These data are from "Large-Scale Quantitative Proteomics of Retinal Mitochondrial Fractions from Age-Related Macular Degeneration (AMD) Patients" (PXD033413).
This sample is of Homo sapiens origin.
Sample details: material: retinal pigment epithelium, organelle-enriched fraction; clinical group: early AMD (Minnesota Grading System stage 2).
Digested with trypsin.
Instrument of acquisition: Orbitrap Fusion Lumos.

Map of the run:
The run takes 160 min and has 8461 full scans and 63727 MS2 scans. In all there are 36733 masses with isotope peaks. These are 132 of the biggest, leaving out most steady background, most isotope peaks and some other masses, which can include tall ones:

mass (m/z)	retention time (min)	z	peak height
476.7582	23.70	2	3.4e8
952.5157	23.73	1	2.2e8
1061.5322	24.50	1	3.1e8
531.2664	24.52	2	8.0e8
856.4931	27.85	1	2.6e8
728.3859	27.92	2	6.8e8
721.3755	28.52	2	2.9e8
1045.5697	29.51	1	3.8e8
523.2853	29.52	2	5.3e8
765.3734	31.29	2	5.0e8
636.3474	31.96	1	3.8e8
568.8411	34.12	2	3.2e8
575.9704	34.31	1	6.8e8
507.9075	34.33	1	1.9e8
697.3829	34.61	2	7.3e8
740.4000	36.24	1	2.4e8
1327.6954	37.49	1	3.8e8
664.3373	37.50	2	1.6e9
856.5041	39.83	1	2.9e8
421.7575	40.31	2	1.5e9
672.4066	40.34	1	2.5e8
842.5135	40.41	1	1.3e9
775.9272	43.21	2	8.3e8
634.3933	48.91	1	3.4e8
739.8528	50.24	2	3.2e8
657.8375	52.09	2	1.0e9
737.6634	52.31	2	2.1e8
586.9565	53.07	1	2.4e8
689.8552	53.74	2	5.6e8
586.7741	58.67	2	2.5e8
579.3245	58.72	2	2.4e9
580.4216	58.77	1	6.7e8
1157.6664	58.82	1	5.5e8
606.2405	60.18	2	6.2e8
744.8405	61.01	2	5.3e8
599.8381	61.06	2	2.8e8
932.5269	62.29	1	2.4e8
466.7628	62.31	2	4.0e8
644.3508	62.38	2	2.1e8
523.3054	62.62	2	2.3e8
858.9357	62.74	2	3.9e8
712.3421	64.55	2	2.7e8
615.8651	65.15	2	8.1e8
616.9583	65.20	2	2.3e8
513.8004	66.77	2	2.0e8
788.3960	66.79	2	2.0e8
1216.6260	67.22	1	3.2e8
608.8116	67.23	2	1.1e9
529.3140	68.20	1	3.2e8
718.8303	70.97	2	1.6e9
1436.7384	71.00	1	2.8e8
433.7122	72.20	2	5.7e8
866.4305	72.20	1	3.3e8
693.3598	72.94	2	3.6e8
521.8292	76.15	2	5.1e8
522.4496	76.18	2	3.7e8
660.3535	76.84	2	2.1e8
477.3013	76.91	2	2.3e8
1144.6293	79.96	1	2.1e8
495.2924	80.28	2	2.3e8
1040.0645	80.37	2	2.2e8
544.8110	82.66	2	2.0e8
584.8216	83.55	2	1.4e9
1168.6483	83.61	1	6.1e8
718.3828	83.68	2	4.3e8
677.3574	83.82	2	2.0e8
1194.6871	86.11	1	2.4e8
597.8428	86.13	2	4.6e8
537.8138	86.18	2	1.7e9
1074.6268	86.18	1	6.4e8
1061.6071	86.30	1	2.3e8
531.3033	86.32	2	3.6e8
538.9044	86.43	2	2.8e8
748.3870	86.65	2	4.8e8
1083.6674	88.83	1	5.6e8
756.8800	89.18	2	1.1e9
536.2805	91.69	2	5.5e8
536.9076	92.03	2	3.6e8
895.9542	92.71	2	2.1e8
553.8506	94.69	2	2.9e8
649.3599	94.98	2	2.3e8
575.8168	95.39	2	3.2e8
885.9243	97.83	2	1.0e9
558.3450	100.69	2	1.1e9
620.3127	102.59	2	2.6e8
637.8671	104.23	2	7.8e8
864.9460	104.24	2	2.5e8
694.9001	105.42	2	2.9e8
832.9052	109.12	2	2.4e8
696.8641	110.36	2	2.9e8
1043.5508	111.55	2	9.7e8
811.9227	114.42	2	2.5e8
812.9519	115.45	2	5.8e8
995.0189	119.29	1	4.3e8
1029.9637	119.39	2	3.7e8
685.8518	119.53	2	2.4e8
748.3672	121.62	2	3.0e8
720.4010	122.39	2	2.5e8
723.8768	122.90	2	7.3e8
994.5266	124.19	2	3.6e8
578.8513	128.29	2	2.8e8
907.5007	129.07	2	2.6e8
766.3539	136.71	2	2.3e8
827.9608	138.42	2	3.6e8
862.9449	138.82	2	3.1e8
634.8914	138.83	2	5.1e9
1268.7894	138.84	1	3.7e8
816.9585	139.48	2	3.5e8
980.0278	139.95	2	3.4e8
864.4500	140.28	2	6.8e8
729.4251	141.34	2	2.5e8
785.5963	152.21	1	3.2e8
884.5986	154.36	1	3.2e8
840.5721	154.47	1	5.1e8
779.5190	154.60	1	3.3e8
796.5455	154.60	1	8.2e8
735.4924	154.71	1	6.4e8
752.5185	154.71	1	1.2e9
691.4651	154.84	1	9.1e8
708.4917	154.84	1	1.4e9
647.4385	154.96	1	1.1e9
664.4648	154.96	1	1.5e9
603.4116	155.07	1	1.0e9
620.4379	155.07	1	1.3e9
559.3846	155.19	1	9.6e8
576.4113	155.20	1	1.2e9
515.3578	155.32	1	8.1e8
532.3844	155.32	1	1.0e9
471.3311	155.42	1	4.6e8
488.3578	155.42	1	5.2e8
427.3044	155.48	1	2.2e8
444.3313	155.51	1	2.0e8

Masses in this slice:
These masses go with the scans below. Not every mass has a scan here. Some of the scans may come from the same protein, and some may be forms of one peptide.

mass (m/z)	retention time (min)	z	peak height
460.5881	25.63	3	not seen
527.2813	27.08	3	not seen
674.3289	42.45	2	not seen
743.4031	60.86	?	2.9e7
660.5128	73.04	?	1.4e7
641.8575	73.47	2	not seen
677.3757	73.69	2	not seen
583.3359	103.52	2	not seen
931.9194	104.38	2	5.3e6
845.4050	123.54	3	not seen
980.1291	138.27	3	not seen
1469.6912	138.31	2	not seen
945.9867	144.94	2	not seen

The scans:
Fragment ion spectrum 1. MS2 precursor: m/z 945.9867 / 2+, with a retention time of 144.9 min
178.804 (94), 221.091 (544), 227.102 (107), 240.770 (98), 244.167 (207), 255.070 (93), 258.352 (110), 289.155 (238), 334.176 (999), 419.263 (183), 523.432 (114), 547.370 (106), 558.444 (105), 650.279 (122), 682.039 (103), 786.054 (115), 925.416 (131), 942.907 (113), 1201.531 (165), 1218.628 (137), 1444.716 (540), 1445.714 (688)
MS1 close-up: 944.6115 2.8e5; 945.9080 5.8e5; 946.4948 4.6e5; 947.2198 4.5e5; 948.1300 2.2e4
Proposed peptide: YGLIPEEFFQFLYPK
Estimated probability: 90%
Fragment ions:
mz,ion
221.091,b2
227.102,internal PE
244.167,y2
334.176,b3
650.279,internal PEEFF
1218.628,y9
1444.716,y11
1445.714,y11 13C

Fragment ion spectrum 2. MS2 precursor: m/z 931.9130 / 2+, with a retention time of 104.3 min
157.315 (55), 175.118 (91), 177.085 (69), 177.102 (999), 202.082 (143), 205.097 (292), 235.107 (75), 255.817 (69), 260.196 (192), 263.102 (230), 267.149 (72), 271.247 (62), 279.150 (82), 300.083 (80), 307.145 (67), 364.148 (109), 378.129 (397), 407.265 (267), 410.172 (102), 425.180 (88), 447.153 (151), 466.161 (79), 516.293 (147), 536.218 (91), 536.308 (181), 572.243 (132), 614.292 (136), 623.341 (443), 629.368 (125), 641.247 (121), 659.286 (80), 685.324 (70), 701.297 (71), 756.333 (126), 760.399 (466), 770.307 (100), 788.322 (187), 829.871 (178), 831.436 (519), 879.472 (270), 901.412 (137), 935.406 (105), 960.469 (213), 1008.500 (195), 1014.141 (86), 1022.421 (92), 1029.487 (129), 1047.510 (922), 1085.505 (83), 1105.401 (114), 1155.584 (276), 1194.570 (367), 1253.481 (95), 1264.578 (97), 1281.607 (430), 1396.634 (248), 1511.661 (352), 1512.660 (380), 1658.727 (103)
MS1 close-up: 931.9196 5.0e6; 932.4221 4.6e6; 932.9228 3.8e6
Proposed peptide: GFFDDSFSEAHSEFLK
Estimated probability: 99%
Fragment ions:
mz,ion
177.102,a2
205.097,b2
235.107,internal SF
260.196,y2
263.102,internal FD
364.148,internal FSE
378.129,internal FDD
407.265,y3
410.172,internal FFD
425.180,internal SEAH
536.308,y4
623.341,y5
756.333,y13++
760.399,y6
829.871,y14++
831.436,y7
960.469,y8
1029.487,y9-H2O
1047.510,y9
1194.570,y10
1264.578,y11-NH3
1281.607,y11
1396.634,y12
1511.661,y13
1512.660,y13 13C
1658.727,y14

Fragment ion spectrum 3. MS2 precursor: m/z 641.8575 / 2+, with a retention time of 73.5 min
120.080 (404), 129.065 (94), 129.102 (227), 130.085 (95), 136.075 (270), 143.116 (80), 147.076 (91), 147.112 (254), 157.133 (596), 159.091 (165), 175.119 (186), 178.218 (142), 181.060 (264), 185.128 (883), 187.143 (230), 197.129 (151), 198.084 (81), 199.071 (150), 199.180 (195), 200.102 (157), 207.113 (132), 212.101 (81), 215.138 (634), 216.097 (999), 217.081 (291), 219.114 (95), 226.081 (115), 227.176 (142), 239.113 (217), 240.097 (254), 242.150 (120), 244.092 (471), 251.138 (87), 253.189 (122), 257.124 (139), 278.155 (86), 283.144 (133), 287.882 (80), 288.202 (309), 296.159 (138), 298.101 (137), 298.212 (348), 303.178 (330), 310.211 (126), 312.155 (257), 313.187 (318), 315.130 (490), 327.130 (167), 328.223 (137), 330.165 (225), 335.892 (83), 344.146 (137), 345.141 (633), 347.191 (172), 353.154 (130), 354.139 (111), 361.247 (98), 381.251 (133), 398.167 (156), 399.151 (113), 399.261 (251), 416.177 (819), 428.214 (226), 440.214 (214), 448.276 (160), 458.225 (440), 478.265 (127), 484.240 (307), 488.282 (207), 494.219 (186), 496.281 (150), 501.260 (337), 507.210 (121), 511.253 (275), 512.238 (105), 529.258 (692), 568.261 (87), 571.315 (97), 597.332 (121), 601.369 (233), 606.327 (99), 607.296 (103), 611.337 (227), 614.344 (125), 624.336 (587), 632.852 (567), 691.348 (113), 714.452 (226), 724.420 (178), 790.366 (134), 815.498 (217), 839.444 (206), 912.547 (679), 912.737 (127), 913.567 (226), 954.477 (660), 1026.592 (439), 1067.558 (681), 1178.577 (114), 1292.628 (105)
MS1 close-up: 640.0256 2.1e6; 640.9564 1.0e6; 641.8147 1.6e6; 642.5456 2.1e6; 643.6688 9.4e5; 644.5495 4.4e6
Proposed peptide: QQNPTLLAELR
Estimated probability: 99%
Fragment ions:
mz,ion
175.119,y1
239.113,b2-H2O
240.097,b2-NH3
257.124,b2
288.202,y2
353.154,b3-H2O
354.139,b3-NH3
488.282,y4
601.369,y5
632.852,parent-H2O++
714.452,y6
815.498,y7
912.547,y8
1026.592,y9

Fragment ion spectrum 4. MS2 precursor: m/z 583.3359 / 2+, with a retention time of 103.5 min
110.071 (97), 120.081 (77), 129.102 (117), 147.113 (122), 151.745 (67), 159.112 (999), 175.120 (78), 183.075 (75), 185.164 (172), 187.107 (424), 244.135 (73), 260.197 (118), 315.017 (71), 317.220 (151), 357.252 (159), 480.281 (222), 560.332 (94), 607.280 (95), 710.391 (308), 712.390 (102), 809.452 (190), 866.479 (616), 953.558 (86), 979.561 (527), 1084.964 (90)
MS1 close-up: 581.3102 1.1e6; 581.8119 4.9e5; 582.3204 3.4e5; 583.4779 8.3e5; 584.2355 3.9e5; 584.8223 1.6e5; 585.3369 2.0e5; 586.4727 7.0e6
Proposed peptide: SVLGVMVYGIK
Estimated probability: 99%
Fragment ions:
mz,ion
129.102,y1-H2O
147.113,y1
159.112,a2
187.107,b2
260.197,y2
317.220,y3
480.281,y4
710.391,y6
809.452,y7
866.479,y8
979.561,y9

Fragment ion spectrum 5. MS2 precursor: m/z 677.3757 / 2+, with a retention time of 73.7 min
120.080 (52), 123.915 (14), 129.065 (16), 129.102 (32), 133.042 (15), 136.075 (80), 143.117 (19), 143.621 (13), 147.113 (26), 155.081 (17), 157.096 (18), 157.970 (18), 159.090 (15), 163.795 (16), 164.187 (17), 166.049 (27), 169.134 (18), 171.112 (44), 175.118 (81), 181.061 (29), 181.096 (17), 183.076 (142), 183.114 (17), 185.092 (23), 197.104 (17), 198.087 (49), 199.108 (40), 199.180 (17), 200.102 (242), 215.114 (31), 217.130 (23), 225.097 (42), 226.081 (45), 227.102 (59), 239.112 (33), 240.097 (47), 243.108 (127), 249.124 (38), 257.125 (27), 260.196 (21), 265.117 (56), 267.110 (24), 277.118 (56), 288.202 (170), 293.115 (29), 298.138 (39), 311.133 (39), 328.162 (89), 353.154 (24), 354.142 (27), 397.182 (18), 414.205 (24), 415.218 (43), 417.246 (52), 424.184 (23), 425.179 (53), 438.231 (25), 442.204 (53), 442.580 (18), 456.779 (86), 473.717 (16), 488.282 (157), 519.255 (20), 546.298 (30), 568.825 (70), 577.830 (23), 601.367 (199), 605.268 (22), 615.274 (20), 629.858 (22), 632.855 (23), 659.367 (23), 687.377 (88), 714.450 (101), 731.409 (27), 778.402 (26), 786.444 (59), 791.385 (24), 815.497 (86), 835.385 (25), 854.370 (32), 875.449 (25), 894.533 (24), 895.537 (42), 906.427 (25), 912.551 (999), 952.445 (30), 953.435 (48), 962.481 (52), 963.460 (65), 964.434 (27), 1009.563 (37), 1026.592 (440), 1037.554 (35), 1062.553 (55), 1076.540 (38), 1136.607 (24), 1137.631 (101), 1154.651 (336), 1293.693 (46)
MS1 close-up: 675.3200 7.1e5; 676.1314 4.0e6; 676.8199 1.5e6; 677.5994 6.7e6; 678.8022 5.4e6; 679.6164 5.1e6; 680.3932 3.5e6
Against scan 3, the neutral mass is about 71.04 Da heavier. Shared peaks include scan 3's y1, y2, y4, y5, y6, y7, y8 and y9. Moved by the same mass: scan 3's b2 to 328.162 (b3 here).
Proposed peptide: AQQNPTLLAELR
Estimated probability: 99%
Fragment ions:
mz,ion
171.112,internal PT-CO
175.118,y1
181.096,internal PT-H2O
183.076,b2-NH3
199.108,internal PT
200.102,b2
215.114,internal QN-CO
243.108,internal QN
257.125,internal QQ
288.202,y2
311.133,b3-NH3
328.162,b3
417.246,y3
425.179,b4-NH3
442.204,b4
456.779,y8++
488.282,y4
568.825,y10-H2O++
577.830,y10++
601.367,y5
632.855,y11-H2O++
714.450,y6
815.497,y7
894.533,y8-H2O
912.551,y8
1009.563,y9-NH3
1026.592,y9
1137.631,y10-NH3
1154.651,y10

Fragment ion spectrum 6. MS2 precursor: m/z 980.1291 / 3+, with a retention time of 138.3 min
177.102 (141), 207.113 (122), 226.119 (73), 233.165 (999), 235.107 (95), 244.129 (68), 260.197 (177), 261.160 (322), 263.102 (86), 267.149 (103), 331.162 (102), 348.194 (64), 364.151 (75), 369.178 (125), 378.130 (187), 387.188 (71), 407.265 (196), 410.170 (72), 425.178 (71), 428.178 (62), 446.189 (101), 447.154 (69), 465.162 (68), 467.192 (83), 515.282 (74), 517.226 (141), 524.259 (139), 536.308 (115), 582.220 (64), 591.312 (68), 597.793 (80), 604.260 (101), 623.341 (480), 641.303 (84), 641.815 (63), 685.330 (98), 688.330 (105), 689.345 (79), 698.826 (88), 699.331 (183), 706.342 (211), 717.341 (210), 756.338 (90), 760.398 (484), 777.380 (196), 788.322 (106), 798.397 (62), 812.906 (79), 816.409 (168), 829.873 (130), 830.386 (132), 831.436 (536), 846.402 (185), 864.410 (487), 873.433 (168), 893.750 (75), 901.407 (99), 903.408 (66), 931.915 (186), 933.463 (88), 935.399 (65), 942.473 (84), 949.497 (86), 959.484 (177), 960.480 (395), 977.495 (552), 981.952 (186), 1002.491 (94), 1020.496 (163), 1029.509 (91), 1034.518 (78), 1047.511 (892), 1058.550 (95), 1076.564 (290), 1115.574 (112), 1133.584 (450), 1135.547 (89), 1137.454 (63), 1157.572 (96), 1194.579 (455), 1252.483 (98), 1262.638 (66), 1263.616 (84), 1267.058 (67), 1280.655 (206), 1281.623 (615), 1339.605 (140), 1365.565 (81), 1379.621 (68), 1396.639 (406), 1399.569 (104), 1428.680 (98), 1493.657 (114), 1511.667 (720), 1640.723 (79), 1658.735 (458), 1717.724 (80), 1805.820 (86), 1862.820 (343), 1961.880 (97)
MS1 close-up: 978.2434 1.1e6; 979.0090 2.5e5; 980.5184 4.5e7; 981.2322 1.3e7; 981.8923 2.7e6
Against scan 2, the neutral mass is about 1075.55 Da heavier. The peaks in common include that scan's y9, y10, y11, y12, y13, y13++, y14 and y14++. Shifted by that mass: scan 2's b2 to 1280.655 (b12 here).
Proposed peptide: FISDKDASIVGFFDDSFSEAHSEFLK
Estimated probability: 99%
Fragment ions:
mz,ion
207.113,internal SF-CO
233.165,a2
235.107,internal SF
244.129,internal DK
260.197,y2
261.160,b2
263.102,internal FD
331.162,internal SDK
348.194,b3
364.151,internal FSE
378.130,internal FDD
387.188,internal DASI
407.265,y3
410.170,internal FFD
425.178,internal SEAH
446.189,internal SDKD
465.162,internal FDDS
467.192,internal GFFD
524.259,y9++
536.308,y4
591.312,b5
597.793,y10++
623.341,y5
641.303,y11++
688.330,b6-H2O
698.826,y12++
706.342,b6
756.338,y13++
760.398,y6
777.380,b7
829.873,y14++
831.436,y7
846.402,b8-H2O
864.410,b8
903.408,y15++
931.915,y16++
942.473,y8-H2O
949.497,a9
959.484,b9-H2O
960.480,y8
977.495,b9
1029.509,y9-H2O
1047.511,y9
1058.550,b10-H2O
1076.564,b10
1115.574,b11-H2O
1133.584,b11
1194.579,y10
1262.638,b12-H2O
1263.616,b12-NH3
1280.655,b12
1281.623,y11
1379.621,y12-NH3
1396.639,y12
1493.657,y13-H2O
1511.667,y13
1658.735,y14
1862.820,y16
1961.880,y17

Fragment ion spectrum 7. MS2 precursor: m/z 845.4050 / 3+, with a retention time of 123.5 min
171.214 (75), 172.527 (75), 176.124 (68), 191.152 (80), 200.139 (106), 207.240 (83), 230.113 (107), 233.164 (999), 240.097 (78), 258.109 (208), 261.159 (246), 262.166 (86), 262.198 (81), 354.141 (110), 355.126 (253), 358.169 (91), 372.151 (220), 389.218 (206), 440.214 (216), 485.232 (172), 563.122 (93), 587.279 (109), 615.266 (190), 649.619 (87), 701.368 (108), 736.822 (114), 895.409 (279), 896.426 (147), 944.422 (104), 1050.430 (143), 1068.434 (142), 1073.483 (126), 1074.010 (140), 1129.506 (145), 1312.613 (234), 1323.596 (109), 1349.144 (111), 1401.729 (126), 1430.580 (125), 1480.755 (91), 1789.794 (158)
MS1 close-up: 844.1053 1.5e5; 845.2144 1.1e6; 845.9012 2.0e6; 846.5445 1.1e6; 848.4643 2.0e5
Proposed peptide: FIQENIFGIC[Carbamidomethyl]PHMTEDNKDLI
Estimated probability: 90%
Fragment ions:
mz,ion
233.164,a2
261.159,b2
358.169,internal DNK
372.151,internal QEN
389.218,b3
485.232,internal IQEN
615.266,b5-NH3
736.822,y12++
895.409,y15++
1073.483,y18++
1312.613,y11
1789.794,y15

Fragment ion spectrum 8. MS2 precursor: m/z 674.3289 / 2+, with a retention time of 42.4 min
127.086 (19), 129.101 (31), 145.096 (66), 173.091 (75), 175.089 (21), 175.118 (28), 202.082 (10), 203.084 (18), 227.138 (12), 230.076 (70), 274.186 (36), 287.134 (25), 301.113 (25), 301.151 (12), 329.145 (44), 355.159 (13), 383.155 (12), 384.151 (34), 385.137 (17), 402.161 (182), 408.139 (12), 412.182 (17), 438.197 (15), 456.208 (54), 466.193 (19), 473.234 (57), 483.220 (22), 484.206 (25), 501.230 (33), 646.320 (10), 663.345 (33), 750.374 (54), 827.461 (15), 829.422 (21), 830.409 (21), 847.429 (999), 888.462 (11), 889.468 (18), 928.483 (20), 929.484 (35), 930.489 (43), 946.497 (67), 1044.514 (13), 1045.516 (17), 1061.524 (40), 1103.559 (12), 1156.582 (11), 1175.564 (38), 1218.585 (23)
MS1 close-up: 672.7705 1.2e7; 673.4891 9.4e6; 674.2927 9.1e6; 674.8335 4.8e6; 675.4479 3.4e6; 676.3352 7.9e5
Proposed peptide: TANDVPSPYEVR
Estimated probability: 99%
Fragment ions:
mz,ion
145.096,a2
173.091,b2
175.118,y1
202.082,internal ND-CO
230.076,internal ND
274.186,y2
287.134,b3
301.113,internal AND
329.145,internal NDV
384.151,b4-H2O
385.137,b4-NH3
402.161,b4
473.234,a5
483.220,b5-H2O
484.206,b5-NH3
501.230,b5
646.320,y5-NH3
663.345,y5
750.374,y6
829.422,y7-H2O
830.409,y7-NH3
847.429,y7
928.483,y8-H2O
946.497,y8
1061.524,y9
1175.564,y10

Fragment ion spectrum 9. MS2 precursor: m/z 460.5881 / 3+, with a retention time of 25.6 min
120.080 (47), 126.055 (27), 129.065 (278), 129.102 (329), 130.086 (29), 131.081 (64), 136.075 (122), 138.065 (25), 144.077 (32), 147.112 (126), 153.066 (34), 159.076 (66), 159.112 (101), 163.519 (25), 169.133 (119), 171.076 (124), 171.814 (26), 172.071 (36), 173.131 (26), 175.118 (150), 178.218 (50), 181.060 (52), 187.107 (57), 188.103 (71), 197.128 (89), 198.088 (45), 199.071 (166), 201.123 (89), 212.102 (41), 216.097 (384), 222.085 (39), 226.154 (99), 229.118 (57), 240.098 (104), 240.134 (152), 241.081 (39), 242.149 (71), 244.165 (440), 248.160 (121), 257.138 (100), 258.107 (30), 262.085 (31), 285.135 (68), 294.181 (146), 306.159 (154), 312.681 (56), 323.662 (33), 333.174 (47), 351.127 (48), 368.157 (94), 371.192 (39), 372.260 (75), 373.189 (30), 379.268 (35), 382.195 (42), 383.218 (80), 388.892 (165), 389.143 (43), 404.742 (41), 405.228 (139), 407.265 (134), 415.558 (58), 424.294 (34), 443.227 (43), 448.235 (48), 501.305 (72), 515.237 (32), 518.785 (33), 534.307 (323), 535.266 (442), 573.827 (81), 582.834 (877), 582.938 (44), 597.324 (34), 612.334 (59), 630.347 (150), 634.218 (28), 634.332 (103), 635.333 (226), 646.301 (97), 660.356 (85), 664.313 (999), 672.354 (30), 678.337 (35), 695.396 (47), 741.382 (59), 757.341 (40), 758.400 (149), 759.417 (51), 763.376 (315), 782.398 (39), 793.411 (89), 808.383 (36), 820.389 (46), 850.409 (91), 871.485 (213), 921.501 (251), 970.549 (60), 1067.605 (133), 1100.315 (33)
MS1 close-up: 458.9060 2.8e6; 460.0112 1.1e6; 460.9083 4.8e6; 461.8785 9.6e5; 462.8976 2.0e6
Proposed peptide: TNPPVIQEEKPK
Estimated probability: 99%
Fragment ions:
mz,ion
129.102,y1-H2O
130.086,y1-NH3
147.112,y1
188.103,a2
198.088,b2-H2O
199.071,b2-NH3
216.097,b2
226.154,y2-H2O
242.149,y4-H2O++
244.165,y2
294.181,internal PPV
371.192,y6-NH3++
372.260,y3
388.892,y10+++
407.265,internal PPVI
501.305,y4
534.307,y9++
573.827,y10-H2O++
582.834,y10++
612.334,y5-H2O
630.347,y5
741.382,y6-NH3
758.400,y6
871.485,y7
970.549,y8
1067.605,y9

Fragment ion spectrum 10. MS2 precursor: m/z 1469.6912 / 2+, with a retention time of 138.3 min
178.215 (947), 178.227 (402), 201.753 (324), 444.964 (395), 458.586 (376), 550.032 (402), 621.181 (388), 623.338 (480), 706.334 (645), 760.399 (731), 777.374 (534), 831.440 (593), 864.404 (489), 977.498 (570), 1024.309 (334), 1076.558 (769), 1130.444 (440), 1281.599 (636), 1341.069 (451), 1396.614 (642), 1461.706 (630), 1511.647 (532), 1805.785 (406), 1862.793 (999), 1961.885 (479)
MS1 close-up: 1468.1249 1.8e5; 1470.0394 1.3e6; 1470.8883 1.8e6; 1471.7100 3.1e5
Same neutral mass as scan 6, at another charge and at about the same time. The peaks in common include scan 6's y5, y6, y7, y11, y12, y13, y16 and y17.
Proposed peptide: FISDKDASIVGFFDDSFSEAHSEFLK
Estimated probability: 90%
Fragment ions:
mz,ion
623.338,y5
706.334,b6
760.399,y6
777.374,b7
831.440,y7
864.404,b8
977.498,b9
1076.558,b10
1281.599,y11
1396.614,y12
1511.647,y13
1805.785,y15
1862.793,y16
1961.885,y17

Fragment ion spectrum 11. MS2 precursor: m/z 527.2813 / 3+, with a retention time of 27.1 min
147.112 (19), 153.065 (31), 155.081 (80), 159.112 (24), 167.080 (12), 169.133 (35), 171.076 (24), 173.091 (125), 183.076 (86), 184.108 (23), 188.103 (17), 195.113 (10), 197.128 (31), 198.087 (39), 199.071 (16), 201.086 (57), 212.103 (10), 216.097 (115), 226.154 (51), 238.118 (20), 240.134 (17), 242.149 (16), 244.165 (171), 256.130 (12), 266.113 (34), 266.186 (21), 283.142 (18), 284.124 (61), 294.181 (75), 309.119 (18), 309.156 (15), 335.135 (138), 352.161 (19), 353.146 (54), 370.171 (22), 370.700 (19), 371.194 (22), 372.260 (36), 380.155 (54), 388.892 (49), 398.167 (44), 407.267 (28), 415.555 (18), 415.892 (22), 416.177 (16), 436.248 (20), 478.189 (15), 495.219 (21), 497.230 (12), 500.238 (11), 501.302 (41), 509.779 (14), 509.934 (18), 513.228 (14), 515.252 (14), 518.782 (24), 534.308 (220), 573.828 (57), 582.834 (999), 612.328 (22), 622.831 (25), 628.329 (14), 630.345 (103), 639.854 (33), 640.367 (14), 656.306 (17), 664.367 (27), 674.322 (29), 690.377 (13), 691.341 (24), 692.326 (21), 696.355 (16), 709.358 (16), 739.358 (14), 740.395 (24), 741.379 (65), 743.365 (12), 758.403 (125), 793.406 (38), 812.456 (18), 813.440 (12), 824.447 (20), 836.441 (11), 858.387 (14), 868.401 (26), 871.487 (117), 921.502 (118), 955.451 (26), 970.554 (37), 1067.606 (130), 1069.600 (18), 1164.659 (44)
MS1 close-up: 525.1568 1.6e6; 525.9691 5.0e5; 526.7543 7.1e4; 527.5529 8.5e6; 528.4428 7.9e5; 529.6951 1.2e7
Against scan 9, the neutral mass is about 200.08 Da heavier. Recurring here: that scan's y4, y5, y6, y7, y8, y9, y9++ and y10++. Shifted by that mass: that scan's b2 to 416.177 (b4 here).
Proposed peptide: EATNPPVIQEEKPK
Estimated probability: 99%
Fragment ions:
mz,ion
147.112,y1
169.133,internal PV-CO
173.091,a2
183.076,b2-H2O
184.108,internal NP-CO
188.103,internal TN-CO
195.113,internal PP
197.128,internal PV
198.087,internal TN-H2O
201.086,b2
212.103,internal NP
216.097,internal TN
226.154,y2-H2O
242.149,y4-H2O++
244.165,y2
284.124,b3-H2O
294.181,internal PPV
309.156,internal NPP
370.700,y6-H2O++
371.194,y6-NH3++
372.260,y3
398.167,b4-H2O
407.267,internal PPVI
416.177,b4
436.248,y7++
495.219,b5-H2O
501.302,y4
513.228,b5
534.308,y9++
573.828,y10-H2O++
582.834,y10++
612.328,y5-H2O
630.345,y5
639.854,y11++
664.367,internal PPVIQE
690.377,y12++
691.341,b7-H2O
692.326,b7-NH3
696.355,internal PVIQEE
740.395,y6-H2O
741.379,y6-NH3
758.403,y6
871.487,y7
970.554,y8
1067.606,y9
1164.659,y10

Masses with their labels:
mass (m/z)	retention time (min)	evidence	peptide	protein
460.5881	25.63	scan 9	TNPPVIQEEKPK	PDIA3
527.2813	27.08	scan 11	EATNPPVIQEEKPK	PDIA3
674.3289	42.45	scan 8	TANDVPSPYEVR	PDIA3
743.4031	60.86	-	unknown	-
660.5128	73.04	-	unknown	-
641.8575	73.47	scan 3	QQNPTLLAELR	DTNA (or a close relative)
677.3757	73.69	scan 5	AQQNPTLLAELR	DTNA (or a close relative)
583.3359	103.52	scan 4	SVLGVMVYGIK	ATP5PB
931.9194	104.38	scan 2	GFFDDSFSEAHSEFLK	PDIA3
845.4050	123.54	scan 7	FIQENIFGIC[Carbamidomethyl]PHMTEDNKDLI	PDIA3
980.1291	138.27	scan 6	FISDKDASIVGFFDDSFSEAHSEFLK	PDIA3
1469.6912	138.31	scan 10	FISDKDASIVGFFDDSFSEAHSEFLK	PDIA3
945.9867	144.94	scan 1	YGLIPEEFFQFLYPK	ATP5PB

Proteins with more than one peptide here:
- Scans 1 and 4: 2 peptides of ATP synthase peripheral stalk subunit b, mitochondrial (ATP5PB, P24539). These scans cover residues 56-70 and 104-114 of its 256 residues.
- Scans 2, 6, 7, 8, 9, 10 and 11: 6 peptides of Protein disulfide-isomerase A3 (PDIA3, P30101). These scans cover residues 148-173, 235-255, 437-448 and 483-496 of its 505 residues.
- Scans 3 and 5: 2 peptides of Dystrobrevin alpha (DTNA, Q9Y4J8). These scans cover residues 508-519 of its 743 residues. Each could also come from a close relative.